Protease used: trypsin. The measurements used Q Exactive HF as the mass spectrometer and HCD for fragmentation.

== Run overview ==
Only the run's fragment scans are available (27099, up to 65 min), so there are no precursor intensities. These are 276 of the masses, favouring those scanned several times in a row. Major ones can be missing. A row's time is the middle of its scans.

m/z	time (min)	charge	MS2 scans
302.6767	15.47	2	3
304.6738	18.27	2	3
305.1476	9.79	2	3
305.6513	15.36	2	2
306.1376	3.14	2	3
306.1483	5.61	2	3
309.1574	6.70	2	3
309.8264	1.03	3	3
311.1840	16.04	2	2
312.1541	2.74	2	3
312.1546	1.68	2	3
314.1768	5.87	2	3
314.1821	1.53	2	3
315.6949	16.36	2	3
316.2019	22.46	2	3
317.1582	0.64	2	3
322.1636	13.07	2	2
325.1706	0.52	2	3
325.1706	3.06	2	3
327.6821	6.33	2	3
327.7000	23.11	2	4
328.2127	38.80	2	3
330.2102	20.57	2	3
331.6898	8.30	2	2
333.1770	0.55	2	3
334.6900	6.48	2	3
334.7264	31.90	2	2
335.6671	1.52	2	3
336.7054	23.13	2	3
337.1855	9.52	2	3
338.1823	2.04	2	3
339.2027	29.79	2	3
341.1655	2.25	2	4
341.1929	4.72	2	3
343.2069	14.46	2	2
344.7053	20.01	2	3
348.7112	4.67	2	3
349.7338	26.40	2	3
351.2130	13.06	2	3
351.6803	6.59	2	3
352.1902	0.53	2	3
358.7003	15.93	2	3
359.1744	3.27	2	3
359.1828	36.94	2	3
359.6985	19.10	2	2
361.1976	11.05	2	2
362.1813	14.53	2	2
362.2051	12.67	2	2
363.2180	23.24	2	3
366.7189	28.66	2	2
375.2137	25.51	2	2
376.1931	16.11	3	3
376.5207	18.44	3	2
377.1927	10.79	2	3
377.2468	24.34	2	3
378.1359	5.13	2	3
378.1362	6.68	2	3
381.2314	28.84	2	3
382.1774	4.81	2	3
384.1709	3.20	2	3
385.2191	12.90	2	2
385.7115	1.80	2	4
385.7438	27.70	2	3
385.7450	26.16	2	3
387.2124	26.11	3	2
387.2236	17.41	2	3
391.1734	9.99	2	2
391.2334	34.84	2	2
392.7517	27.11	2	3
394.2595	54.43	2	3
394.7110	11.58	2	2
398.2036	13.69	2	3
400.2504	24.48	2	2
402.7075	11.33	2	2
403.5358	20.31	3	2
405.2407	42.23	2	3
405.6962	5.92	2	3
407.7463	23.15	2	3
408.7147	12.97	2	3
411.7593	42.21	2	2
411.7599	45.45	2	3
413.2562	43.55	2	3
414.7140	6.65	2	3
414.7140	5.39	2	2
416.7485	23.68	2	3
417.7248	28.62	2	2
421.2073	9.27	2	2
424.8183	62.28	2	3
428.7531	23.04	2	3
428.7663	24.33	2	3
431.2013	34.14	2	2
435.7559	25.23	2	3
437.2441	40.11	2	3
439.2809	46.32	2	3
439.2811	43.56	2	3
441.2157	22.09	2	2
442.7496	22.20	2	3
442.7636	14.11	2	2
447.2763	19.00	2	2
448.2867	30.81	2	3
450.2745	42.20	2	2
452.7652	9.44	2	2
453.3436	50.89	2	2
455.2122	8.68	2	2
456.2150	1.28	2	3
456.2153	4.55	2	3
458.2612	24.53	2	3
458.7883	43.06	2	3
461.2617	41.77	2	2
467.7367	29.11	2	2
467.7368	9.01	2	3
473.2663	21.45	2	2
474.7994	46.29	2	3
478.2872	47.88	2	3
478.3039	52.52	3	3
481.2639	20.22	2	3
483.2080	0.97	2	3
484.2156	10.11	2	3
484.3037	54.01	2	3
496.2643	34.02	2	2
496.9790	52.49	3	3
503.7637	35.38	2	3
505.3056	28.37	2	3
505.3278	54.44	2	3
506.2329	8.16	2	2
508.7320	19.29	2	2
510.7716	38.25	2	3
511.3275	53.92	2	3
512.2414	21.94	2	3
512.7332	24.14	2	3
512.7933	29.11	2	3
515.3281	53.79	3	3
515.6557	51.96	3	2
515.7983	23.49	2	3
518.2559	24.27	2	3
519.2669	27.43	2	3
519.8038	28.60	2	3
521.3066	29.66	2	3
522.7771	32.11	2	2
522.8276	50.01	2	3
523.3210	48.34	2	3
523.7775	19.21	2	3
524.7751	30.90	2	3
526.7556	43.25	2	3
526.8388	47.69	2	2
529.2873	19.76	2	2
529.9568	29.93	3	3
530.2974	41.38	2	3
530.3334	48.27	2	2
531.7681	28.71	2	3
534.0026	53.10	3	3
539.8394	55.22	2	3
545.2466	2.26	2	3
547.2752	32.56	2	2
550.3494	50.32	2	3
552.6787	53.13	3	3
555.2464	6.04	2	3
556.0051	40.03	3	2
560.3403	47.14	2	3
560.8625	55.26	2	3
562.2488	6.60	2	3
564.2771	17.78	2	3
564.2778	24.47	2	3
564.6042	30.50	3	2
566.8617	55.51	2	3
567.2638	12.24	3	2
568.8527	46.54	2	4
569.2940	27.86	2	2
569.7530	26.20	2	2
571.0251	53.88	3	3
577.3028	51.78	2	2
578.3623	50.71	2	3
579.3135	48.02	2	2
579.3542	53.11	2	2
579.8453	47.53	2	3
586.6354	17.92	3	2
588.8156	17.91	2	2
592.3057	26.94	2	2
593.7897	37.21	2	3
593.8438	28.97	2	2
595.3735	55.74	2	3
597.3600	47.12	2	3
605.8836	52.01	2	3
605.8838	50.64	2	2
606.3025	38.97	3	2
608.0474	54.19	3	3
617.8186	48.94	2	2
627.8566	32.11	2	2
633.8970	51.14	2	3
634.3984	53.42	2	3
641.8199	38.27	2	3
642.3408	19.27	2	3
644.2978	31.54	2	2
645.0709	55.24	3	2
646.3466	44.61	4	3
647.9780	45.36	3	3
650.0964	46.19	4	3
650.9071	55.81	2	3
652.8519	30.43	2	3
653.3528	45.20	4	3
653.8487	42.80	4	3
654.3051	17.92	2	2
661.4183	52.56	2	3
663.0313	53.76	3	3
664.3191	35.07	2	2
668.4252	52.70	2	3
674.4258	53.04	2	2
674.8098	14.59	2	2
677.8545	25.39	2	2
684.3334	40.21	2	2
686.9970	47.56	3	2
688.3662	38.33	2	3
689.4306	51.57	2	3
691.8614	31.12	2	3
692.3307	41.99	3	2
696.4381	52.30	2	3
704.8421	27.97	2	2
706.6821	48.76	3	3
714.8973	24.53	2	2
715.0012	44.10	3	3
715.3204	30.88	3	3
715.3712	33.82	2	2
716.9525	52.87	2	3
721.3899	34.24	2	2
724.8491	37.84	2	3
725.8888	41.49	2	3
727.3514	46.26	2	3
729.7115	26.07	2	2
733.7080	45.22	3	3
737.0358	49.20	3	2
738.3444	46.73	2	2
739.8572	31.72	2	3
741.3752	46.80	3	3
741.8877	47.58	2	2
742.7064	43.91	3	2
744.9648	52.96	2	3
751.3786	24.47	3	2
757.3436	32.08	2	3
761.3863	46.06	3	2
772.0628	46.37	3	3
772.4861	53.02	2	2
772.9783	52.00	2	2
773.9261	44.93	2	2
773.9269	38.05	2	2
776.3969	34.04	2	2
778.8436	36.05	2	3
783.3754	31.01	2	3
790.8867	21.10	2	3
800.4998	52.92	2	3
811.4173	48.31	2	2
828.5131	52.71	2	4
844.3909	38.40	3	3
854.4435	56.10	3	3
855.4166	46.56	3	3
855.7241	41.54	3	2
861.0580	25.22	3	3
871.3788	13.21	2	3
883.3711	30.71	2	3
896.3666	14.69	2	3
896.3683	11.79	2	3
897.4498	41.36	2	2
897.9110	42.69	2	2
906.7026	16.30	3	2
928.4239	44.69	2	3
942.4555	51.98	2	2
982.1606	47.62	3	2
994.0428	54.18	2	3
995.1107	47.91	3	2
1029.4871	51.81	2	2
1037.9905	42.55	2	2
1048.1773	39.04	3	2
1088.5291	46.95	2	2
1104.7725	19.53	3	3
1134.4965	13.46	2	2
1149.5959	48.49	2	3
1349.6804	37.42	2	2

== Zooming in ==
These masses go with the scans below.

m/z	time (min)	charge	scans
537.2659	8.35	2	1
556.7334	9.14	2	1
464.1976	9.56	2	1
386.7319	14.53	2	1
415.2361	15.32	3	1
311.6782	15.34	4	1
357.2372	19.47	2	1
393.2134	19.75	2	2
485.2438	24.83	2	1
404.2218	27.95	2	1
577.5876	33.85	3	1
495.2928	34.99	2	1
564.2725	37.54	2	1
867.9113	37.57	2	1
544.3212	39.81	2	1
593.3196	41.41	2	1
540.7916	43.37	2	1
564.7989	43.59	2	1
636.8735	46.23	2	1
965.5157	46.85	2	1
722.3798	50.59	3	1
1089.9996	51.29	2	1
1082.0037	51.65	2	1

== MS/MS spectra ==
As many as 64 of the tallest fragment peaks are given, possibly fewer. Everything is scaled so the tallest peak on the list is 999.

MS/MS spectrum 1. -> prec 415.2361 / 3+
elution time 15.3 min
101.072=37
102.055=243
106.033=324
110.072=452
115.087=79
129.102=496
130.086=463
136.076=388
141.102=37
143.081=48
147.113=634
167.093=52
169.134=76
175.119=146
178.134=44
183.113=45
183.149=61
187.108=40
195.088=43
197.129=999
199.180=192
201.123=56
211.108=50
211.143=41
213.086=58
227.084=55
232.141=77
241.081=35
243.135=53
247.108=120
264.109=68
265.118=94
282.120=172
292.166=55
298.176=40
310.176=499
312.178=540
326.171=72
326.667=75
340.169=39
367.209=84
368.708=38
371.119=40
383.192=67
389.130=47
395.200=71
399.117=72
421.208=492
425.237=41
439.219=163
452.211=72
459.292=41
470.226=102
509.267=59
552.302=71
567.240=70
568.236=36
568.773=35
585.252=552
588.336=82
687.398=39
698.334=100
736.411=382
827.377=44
Best hit: ILSGHPLVDHR (confidence 90%)
Explained peaks: imm(H) 110.072, y1 175.119, a2 199.180, y2 312.178, y6^2+ 368.708, y9^2+ 509.267, y6 736.411

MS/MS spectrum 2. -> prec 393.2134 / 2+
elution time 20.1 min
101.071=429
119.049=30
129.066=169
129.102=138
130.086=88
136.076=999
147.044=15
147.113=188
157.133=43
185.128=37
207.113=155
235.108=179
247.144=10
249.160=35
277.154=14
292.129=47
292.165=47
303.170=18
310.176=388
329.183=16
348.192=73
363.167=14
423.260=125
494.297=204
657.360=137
Best hit: GAYAIYK (confidence 99%)
Explained peaks: a2 101.071, b2 129.066, y1-18 129.102, y1-17 130.086, imm(Y) 136.076, y1 147.113, int AI-28 157.133, int AI 185.128, int AY-28 207.113, int AY 235.108, int IY-28 249.160, int IY 277.154, b3 292.129, y2-18 292.165, y2 310.176, y5^2+ 329.183, int YAI 348.192, b4 363.167, y3 423.260, y4 494.297, y5 657.360

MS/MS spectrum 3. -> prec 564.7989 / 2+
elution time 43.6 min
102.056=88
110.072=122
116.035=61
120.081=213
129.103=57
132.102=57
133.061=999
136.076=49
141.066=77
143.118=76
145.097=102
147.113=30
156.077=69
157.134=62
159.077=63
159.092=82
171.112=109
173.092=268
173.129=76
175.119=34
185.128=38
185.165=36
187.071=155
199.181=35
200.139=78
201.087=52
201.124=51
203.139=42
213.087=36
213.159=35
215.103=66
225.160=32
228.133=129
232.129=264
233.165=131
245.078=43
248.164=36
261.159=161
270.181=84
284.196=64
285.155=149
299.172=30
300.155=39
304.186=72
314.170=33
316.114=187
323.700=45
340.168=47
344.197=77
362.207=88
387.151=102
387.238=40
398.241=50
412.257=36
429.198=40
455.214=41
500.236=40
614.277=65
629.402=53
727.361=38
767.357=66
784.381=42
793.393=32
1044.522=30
Best hit: ADEALNIGLVN (confidence 99%)
Explained peaks: imm(E) 102.056, y1-17 116.035, y1 133.061, a2 159.077, b2 187.071, y2-17 215.103, y2 232.129, int GLV 270.181, int IGL 284.196, int NIG 285.155, int ALN 299.172, int EAL 314.170, b3 316.114, b4 387.151, int LNIG 398.241, int ALNI 412.257, int DEAL 429.198, b5 500.236, b6 614.277, b7 727.361, b8-17 767.357, b8 784.381

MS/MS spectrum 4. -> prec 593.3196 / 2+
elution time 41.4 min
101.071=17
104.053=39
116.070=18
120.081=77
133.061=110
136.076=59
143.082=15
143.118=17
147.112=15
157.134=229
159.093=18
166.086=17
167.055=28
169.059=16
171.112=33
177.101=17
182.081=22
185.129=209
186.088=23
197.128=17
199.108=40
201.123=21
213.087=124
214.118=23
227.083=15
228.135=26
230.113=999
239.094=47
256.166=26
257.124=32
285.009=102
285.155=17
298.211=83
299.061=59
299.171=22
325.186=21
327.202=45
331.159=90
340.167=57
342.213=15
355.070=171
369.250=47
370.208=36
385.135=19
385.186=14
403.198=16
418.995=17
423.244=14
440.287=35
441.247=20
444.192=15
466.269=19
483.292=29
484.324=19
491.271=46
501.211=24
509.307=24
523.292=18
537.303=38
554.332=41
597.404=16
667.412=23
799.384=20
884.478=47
Best hit: AILAANIGMTPN (confidence 99%)
Explained peaks: imm(M) 104.053, y1 133.061, int AA 143.082, int IG-28 143.118, a2 157.134, int IG 171.112, b2 185.129, int AN 186.088, int TP 199.108, y2-17 213.087, int NI 228.135, y2 230.113, int LAA 256.166, int AAN 257.124, int NIG 285.155, b3 298.211, int ANI 299.171, y3 331.159, b4 369.250, int LAAN 370.208, int IGMT 403.198, b5 440.287, y4-18 444.192, y5-18 501.211, b6-17 537.303, b6 554.332, b7 667.412, y8-18 799.384

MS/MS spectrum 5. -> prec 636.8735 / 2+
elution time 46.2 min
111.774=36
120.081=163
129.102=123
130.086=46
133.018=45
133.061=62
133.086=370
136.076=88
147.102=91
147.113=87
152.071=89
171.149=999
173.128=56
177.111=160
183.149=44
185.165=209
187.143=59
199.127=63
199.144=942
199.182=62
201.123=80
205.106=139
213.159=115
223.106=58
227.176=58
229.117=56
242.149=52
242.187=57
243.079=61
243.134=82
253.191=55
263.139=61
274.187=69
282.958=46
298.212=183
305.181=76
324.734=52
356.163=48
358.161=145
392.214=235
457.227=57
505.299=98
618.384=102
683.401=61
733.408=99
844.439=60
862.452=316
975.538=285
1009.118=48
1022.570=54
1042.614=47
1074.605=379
Best hit: VVVIEDLISTGK (confidence 99%)
Explained peaks: y1-18 129.102, y1-17 130.086, y1 147.113, a2 171.149, int IS-28 173.128, int VI-28 185.165, b2 199.144, int LI-28 199.182, int IS 201.123, int VI 213.159, int LI 227.176, int DL 229.117, int IE 243.134, b3 298.212, y3 305.181, int IED 358.161, y4 392.214, int VIED 457.227, y5 505.299, y6 618.384, y7 733.408, y8-18 844.439, y8 862.452, y9 975.538, y10 1074.605

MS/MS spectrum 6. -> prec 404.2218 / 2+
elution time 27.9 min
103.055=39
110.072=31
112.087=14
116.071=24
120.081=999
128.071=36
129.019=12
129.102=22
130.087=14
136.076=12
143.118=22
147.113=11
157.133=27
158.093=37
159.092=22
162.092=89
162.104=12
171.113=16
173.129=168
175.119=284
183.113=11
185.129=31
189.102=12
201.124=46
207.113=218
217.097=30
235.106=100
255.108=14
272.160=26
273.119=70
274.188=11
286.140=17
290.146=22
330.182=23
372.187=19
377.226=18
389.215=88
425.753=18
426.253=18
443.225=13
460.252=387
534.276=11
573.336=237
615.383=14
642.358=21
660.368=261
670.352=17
Best hit: FSIAVDR (confidence 99%)
Explained peaks: imm(R-17) 112.087, imm(F) 120.081, int AV-28 143.118, int IA-28 157.133, y1-17 158.093, int AV 171.113, int SI-28 173.129, y1 175.119, int SI-18 183.113, int IA 185.129, int SI 201.124, a2 207.113, b2-18 217.097, b2 235.106, int SIA 272.160, y2-17 273.119, int AVD 286.140, y2 290.146, b3-18 330.182, y3-17 372.187, y3 389.215, y4-17 443.225, y4 460.252, y5 573.336, y6-18 642.358, y6 660.368

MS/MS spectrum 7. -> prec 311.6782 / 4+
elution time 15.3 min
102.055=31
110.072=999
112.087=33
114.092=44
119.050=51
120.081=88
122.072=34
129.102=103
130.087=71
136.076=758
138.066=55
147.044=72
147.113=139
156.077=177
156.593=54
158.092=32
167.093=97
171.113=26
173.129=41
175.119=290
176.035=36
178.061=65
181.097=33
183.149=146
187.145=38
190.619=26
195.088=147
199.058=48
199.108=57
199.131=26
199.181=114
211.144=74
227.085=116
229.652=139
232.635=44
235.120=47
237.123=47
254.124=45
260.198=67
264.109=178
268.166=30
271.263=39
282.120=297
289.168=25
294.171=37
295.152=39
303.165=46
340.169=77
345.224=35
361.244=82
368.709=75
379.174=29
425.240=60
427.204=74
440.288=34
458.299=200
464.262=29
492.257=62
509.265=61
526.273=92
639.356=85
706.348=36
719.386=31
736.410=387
Same neutral mass as scan 1, in a different charge state and at about the same time. Shared peaks include that scan's y1, y6, y6^2+ and y9^2+.
Best hit: ILSGHPLVDHR (confidence 99%)
Explained peaks: imm(H) 110.072, imm(R-17) 112.087, y2^2+ 156.593, y1-17 158.092, y1 175.119, a2 199.181, int SGH-18 264.109, int SGH 282.120, b6-18^2+ 294.171, y2-17 295.152, y6^2+ 368.709, int SGHP 379.174, int PLVD 425.240, y3 427.204, y9^2+ 509.265, y4 526.273, y5 639.356, y6-17 719.386, y6 736.410

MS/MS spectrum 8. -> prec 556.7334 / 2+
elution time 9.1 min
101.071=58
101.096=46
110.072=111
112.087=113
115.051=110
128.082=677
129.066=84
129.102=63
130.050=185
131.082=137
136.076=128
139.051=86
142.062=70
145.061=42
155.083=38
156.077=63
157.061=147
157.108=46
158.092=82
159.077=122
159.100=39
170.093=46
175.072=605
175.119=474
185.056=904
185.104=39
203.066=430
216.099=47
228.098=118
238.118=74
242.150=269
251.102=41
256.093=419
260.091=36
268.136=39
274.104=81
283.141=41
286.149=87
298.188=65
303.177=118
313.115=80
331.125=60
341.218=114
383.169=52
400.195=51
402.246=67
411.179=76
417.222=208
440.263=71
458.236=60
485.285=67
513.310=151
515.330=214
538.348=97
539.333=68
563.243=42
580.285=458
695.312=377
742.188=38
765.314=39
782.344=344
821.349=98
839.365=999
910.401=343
Best hit: DSAGSDYNQR (confidence 99%)
Explained peaks: imm(Q) 101.071, imm(R-17) 112.087, int AG 129.066, int SA-28 131.082, imm(Y) 136.076, int GS 145.061, y1-18 157.108, y1-17 158.092, int SA 159.077, a2 175.072, y1 175.119, b2-18 185.056, b2 203.066, int SAG 216.099, b3-18 256.093, b3 274.104, y2-17 286.149, y2 303.177, b4-18 313.115, b4 331.125, y3-17 400.195, y7-18^2+ 411.179, y3 417.222, y4 580.285, y5 695.312, y6-17 765.314, y6 782.344, y7-18 821.349, y7 839.365, y8 910.401

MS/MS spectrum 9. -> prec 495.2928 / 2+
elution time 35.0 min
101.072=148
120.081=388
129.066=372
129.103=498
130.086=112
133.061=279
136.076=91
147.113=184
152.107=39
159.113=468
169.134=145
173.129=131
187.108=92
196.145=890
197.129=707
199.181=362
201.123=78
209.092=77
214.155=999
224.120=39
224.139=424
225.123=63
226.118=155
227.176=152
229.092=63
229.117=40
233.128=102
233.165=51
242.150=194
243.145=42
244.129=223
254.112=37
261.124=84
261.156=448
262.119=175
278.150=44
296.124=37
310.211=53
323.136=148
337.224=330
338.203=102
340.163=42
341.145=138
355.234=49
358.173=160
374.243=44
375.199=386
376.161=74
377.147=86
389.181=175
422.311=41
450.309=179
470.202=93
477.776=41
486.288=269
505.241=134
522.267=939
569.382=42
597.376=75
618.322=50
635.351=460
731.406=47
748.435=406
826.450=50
Best hit: QILIFNNK (confidence 99%)
Explained peaks: a1 101.072, imm(F) 120.081, y1-18 129.103, y1-17 130.086, y1 147.113, int IL-28 199.181, a2 214.155, b2-18 224.139, b2-17 225.123, int IL 227.176, int NN 229.092, b2 242.150, y2-18 243.145, y2-17 244.129, y2 261.156, int FN 262.119, b3-18 337.224, b3 355.234, y3-17 358.173, int LIF 374.243, y3 375.199, int FNN 376.161, b4-18 450.309, parent-18^2+ 486.288, y4-17 505.241, y4 522.267, b5-18 597.376, y5-17 618.322, y5 635.351, y6-17 731.406, y6 748.435, b7-17 826.450

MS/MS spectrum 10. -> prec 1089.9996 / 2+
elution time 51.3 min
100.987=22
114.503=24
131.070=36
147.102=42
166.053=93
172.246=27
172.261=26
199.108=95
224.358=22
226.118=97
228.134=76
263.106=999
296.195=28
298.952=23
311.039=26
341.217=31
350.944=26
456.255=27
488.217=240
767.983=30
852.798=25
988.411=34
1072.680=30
Best hit: VQIFDTLMDLDDDGIPQPM[+15.9949] (confidence 90%)
Explained peaks: y1 166.053, y2-64 199.108, int PQ 226.118, b2 228.134, y2 263.106, b3 341.217, y4 488.217

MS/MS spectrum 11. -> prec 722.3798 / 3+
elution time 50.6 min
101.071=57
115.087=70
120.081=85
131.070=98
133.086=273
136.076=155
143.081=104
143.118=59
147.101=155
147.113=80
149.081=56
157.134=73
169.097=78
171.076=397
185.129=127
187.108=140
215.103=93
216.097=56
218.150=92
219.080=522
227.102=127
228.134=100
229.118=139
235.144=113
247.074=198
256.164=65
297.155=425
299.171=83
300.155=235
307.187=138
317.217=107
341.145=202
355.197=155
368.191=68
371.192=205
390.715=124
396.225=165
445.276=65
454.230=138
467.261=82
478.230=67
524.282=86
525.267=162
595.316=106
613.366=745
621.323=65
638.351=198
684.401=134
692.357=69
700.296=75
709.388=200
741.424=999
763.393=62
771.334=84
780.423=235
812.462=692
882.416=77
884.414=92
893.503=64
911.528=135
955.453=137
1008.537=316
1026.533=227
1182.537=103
Best hit: DMPENLALAALDVAGAPAQVAK (confidence 99%)
Explained peaks: imm(Q) 101.071, int AA-28 115.087, int AA 143.081, y1 147.113, int LA-28 157.134, int AP 169.097, int LA 185.129, int DV-28 187.108, int DV 215.103, y2 218.150, a2 219.080, int PE 227.102, int NL 228.134, int LD 229.118, b2 247.074, int ALA 256.164, int PAQ 297.155, int NLA 299.171, int ALD 300.155, y6^2+ 307.187, y3 317.217, int PEN 341.145, int APAQ 368.191, int AALD 371.192, int PAQV 396.225, y4 445.276, int PENL 454.230, int PAQVA 467.261, int PENLA 525.267, y6 613.366, int PENLAL 638.351, y7 684.401, b6 700.296, y8 741.424, b7 771.334, y9 812.462, b8 884.414, y10 911.528, b9 955.453, y11-18 1008.537

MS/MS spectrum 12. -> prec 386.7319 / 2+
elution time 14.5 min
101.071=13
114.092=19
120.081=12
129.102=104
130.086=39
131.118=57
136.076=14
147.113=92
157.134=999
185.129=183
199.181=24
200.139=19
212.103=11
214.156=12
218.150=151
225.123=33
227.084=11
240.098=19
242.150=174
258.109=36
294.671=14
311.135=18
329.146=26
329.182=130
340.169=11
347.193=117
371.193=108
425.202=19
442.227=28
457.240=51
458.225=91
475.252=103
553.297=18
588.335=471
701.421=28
Best hit: AILQEAK (confidence 99%)
Explained peaks: imm(Q) 101.071, y1-18 129.102, y1-17 130.086, y1 147.113, a2 157.134, b2 185.129, y2-18 200.139, int LQ-28 214.156, y2 218.150, int QE-18 240.098, int LQ 242.150, int QE 258.109, y5^2+ 294.671, int QEA-18 311.135, int QEA 329.146, y3-18 329.182, y3 347.193, int LQE 371.193, int LQEA 442.227, y4-18 457.240, y4-17 458.225, y4 475.252, y5 588.335, y6 701.421

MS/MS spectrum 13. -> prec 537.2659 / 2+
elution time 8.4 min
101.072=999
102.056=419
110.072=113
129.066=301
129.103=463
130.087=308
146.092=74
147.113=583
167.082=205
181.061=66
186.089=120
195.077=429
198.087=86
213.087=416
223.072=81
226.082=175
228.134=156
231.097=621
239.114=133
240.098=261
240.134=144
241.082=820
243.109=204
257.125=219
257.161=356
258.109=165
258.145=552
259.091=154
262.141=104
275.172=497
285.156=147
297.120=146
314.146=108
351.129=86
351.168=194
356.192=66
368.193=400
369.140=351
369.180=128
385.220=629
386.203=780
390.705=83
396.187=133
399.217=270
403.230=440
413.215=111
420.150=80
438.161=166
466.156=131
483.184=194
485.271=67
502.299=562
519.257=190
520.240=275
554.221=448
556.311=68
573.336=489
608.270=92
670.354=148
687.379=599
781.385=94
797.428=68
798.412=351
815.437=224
Best hit: EEQNAVQQK (confidence 99%)
Explained peaks: imm(Q) 101.072, a1 102.056, y1-18 129.103, y1-17 130.087, y1 147.113, int NA 186.089, int VQ 228.134, a2 231.097, int EQ-18 240.098, b2-18 241.082, int QN 243.109, int QQ 257.125, y2-18 257.161, int EQ 258.109, y2-17 258.145, b2 259.091, y2 275.172, int NAV 285.156, int QNA 314.146, int VQQ 356.192, b3-18 369.140, y3-18 385.220, y3-17 386.203, y3 403.230, int QNAV 413.215, b4-18 483.184, y4-17 485.271, y4 502.299, b5-18 554.221, y5-17 556.311, y5 573.336, y6-17 670.354, y6 687.379, y7-17 798.412, y7 815.437

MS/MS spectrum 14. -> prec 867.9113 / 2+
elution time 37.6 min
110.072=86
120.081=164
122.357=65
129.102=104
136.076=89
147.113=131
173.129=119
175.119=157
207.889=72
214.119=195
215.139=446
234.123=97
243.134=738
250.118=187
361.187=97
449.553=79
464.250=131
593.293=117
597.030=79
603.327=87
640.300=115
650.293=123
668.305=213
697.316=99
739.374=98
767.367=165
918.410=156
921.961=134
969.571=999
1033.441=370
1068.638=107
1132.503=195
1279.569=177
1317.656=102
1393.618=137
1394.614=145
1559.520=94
Best hit: LEVNFVDGHMEGPYK (confidence 99%)
Explained peaks: imm(H) 110.072, imm(F) 120.081, y1-18 129.102, imm(Y) 136.076, y1 147.113, int VN 214.119, a2 215.139, b2 243.134, int VNF 361.187, y4 464.250, y5 593.293, y11^2+ 640.300, y12^2+ 697.316, y8 918.410, y9 1033.441, y10 1132.503, y11 1279.569, y12 1393.618, y12 M+1 1394.614

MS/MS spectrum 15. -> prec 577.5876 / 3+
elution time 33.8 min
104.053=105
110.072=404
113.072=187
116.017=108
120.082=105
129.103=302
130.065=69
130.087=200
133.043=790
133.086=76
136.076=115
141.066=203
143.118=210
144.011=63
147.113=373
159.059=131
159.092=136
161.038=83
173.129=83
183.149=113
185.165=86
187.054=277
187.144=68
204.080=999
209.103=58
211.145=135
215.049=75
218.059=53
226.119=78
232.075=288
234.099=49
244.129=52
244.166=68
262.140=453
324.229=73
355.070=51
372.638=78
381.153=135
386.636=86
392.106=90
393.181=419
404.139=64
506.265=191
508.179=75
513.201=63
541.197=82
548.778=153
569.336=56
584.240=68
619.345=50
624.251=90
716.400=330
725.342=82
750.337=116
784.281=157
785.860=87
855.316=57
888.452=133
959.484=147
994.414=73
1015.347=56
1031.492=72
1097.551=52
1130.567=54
Best hit: C[+57.0215]AC[+57.0215]GWHAGDPLIMDK (confidence 99%)
Explained peaks: imm(M) 104.053, imm(H) 110.072, y1-18 129.103, y1-17 130.087, a1 133.043, y1 147.113, imm(W) 159.092, int PL-28 183.149, a2 204.080, int HA 209.103, int PL 211.145, int C[+57.0215]G 218.059, b2 232.075, y2-18 244.129, y2 262.140, int PLI 324.229, int HAGD 381.153, b6^2+ 386.636, b3 392.106, y3 393.181, int C[+57.0215]GW 404.139, y4 506.265, b9^2+ 508.179, int C[+57.0215]GWH 541.197, y10^2+ 548.778, y5 619.345, y6 716.400, y13^2+ 750.337, y14^2+ 785.860, y8 888.452, y9 959.484, b9 1015.347

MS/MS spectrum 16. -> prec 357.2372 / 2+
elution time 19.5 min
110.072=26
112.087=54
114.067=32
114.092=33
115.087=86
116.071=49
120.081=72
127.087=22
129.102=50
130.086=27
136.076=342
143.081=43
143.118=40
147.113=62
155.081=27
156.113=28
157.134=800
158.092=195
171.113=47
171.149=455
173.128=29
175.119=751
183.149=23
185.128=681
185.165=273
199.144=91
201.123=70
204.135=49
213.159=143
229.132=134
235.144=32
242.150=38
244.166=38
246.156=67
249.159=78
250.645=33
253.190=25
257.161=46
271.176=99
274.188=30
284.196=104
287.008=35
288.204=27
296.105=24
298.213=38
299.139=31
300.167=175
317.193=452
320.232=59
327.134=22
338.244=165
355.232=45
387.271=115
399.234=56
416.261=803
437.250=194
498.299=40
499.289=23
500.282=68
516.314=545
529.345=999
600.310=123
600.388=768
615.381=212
Best hit: IAIVAAR (confidence 99%)
Explained peaks: imm(R-17) 112.087, int AA-28 115.087, int AA 143.081, int VA-28 143.118, a2 157.134, y1-17 158.092, int VA 171.113, y1 175.119, b2 185.128, int IV-28 185.165, int IV 213.159, y2-17 229.132, int VAA 242.150, y2 246.156, int AIV 284.196, b3 298.213, y3-17 300.167, y3 317.193, int AIVA 355.232, y4-17 399.234, y4 416.261, y5 529.345, y6 600.388

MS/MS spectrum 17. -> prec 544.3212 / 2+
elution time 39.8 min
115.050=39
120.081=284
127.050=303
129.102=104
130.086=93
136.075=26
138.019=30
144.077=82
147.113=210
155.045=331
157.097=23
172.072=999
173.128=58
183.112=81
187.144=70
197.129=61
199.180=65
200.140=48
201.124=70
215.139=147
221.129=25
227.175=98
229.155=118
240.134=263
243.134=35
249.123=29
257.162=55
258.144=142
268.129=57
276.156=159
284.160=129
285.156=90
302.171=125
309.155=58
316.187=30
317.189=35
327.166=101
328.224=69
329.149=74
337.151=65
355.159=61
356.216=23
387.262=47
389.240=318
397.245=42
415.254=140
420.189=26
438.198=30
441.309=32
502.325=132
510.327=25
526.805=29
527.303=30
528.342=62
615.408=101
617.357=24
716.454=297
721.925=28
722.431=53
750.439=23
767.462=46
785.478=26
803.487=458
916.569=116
Best hit: GNLSTLILEK (confidence 99%)
Explained peaks: y1-18 129.102, y1-17 130.086, a2 144.077, y1 147.113, b2-17 155.045, b2 172.072, int LS-28 173.128, int LS-18 183.112, int TL-28 187.144, int TL-18 197.129, int LI-28 199.180, int LS 201.124, int TL 215.139, int LI 227.175, int LE 243.134, a3 257.162, y2-18 258.144, b3-17 268.129, y2 276.156, int LST-18 284.160, b3 285.156, int LST 302.171, int TLI 328.224, b4-17 355.159, int ILE 356.216, y3 389.240, int LSTL 415.254, int TLIL 441.309, y4 502.325, y5 615.408, y6 716.454, y7-18 785.478, y7 803.487, y8 916.569

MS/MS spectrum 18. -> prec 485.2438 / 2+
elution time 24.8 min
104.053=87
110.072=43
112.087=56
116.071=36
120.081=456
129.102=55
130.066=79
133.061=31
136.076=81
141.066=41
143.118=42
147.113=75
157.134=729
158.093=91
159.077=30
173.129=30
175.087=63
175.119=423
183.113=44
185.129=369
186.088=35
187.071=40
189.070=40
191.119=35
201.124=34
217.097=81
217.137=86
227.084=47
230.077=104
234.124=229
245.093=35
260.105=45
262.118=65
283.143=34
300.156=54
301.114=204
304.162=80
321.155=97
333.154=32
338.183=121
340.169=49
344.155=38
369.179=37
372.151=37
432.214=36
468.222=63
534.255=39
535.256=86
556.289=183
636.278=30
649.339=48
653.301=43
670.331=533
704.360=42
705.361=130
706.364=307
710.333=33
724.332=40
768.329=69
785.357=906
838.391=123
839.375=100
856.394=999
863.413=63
Best hit: IADNAFYR (confidence 99%)
Explained peaks: imm(R-17) 112.087, imm(F) 120.081, imm(Y) 136.076, a2 157.134, y1-17 158.093, int AD-28 159.077, y1 175.119, b2 185.129, int NA 186.088, int AD 187.071, int DN 230.077, b3 300.156, int ADN 301.114, y2-17 321.155, int NAF 333.154, y2 338.183, int ADNA 372.151, y3-17 468.222, y4 556.289, y5-17 653.301, y5 670.331, y6-17 768.329, y6 785.357, y7-18 838.391, y7-17 839.375, y7 856.394

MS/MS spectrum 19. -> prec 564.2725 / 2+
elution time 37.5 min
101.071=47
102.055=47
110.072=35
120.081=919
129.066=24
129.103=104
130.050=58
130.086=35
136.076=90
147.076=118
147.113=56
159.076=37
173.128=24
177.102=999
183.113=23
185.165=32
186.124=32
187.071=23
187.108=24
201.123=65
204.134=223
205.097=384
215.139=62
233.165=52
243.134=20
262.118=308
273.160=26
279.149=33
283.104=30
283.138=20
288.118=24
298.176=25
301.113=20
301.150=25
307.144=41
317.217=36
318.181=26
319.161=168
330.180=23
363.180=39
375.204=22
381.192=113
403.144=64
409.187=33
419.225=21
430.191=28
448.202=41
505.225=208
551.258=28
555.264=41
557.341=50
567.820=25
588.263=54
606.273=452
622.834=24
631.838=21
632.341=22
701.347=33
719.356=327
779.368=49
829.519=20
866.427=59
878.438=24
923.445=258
Best hit: GFGFITGEDGK (confidence 99%)
Explained peaks: imm(E) 102.055, imm(F) 120.081, y1-18 129.103, y1-17 130.086, y1 147.113, int TG 159.076, a2 177.102, y2-18 186.124, int GE 187.071, y2-17 187.108, y2 204.134, b2 205.097, int IT 215.139, b3 262.118, int TGE 288.118, y3-18 301.150, int GFI 318.181, y3 319.161, a4 381.192, int TGED 403.144, b4 409.187, int GFIT 419.225, y4-18 430.191, y4 448.202, y5 505.225, parent-18^2+ 555.264, y6-18 588.263, y6 606.273, y7-18 701.347, y7 719.356, y8 866.427, y9 923.445

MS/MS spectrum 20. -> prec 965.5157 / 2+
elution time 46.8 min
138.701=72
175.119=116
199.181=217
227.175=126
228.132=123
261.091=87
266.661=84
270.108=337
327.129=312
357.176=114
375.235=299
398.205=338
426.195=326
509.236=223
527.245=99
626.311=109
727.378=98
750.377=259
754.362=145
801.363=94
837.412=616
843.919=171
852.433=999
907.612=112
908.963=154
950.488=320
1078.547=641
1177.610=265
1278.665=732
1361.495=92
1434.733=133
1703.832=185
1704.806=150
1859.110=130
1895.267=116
Best hit: ILPGDGVTVQISPYDLSR (confidence 99%)
Explained peaks: y1 175.119, a2 199.181, b2 227.175, int VQ 228.132, int PGD 270.108, int PGDG 327.129, y3 375.235, int PGDGV 426.195, int PGDGVT 527.245, y6 750.377, y7 837.412, y16-17^2+ 843.919, y16^2+ 852.433, y17^2+ 908.963, y8 950.488, y9 1078.547, y10 1177.610, y11 1278.665, y13 1434.733, y16 1703.832

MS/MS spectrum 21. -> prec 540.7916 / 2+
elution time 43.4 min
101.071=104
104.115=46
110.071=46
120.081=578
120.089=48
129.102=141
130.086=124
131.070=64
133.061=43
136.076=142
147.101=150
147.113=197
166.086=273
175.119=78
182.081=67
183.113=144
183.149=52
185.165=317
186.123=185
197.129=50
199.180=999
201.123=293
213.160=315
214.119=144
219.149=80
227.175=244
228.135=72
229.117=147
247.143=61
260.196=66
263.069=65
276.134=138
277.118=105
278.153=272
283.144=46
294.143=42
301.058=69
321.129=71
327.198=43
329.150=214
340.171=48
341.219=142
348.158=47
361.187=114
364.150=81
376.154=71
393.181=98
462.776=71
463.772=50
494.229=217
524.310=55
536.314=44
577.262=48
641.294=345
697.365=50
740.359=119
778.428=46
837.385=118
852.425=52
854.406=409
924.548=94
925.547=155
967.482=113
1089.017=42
Best hit: IINVFTDMK (confidence 99%)
Explained peaks: imm(F) 120.081, y1-18 129.102, y1-17 130.086, y1 147.113, int NV-28 186.123, a2 199.180, int NV 214.119, int VF-28 219.149, b2 227.175, int IN 228.135, int VF 247.143, y2 278.153, b3 341.219, int NVF 361.187, int FTD 364.150, y3-17 376.154, y3 393.181, y4 494.229, y5 641.294, y6 740.359, y7-17 837.385, y7 854.406, y8 967.482

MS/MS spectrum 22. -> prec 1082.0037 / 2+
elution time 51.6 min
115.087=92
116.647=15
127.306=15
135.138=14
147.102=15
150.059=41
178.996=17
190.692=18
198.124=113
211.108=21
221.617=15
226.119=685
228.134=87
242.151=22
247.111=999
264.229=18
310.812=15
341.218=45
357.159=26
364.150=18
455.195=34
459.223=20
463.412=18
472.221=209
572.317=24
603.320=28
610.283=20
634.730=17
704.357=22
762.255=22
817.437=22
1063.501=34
Compared with scan 10, the neutral mass is about 15.99 Da lighter. Recurring here: scan 10's b2 and b3. Shifted by that mass: that scan's y1 to 150.059, y2 to 247.111, y4 to 472.221.
Best hit: VQIFDTLMDLDDDGIPQPM (confidence 99%)
Explained peaks: y1 150.059, int PQ-28 198.124, b2-17 211.108, int PQ 226.119, b2 228.134, int QI 242.151, y2 247.111, b3 341.218, y3-18 357.159, int FDT 364.150, y4-17 455.195, y4 472.221, b5 603.320, b6 704.357, b7 817.437, b9 1063.501

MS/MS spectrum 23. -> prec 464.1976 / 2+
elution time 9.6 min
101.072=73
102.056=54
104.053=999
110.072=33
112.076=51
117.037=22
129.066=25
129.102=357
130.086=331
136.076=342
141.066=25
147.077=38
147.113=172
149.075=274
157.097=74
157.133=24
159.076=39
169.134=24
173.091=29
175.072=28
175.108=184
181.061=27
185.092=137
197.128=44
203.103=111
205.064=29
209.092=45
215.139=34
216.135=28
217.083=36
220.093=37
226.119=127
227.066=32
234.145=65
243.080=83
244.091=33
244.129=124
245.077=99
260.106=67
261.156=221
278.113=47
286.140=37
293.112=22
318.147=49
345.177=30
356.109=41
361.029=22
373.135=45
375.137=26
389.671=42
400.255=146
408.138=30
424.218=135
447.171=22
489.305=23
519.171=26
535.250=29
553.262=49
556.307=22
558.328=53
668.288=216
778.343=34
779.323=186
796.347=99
Best hit: MQDEYNK (confidence 99%)
Explained peaks: imm(Q) 101.072, imm(E) 102.056, imm(M) 104.053, y1-18 129.102, y1-17 130.086, imm(Y) 136.076, y1 147.113, int DE-28 217.083, int DE-18 227.066, b2-17 243.080, int QD 244.091, y2-17 244.129, int DE 245.077, b2 260.106, y2 261.156, int YN 278.113, int EY 293.112, int QDE 373.135, b3 375.137, y6-18^2+ 389.671, int DEY 408.138, y3 424.218, y4-18 535.250, y4 553.262, y5 668.288, y6-18 778.343, y6-17 779.323, y6 796.347

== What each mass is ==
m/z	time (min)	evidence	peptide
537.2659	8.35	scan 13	EEQNAVQQK
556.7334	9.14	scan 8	DSAGSDYNQR
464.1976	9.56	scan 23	MQDEYNK
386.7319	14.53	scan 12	AILQEAK
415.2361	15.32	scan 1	ILSGHPLVDHR
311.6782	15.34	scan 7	ILSGHPLVDHR
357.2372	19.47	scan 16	IAIVAAR
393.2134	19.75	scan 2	GAYAIYK
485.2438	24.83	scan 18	IADNAFYR
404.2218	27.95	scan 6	FSIAVDR
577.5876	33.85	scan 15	C[+57.0215]AC[+57.0215]GWHAGDPLIMDK
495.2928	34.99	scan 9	QILIFNNK
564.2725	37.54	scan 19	GFGFITGEDGK
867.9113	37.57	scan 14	LEVNFVDGHMEGPYK
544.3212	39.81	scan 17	GNLSTLILEK
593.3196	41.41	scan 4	AILAANIGMTPN
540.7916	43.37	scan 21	IINVFTDMK
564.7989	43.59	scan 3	ADEALNIGLVN
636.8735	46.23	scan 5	VVVIEDLISTGK
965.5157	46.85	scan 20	ILPGDGVTVQISPYDLSR
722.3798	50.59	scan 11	DMPENLALAALDVAGAPAQVAK
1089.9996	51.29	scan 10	VQIFDTLMDLDDDGIPQPM[+15.9949]
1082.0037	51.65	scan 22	VQIFDTLMDLDDDGIPQPM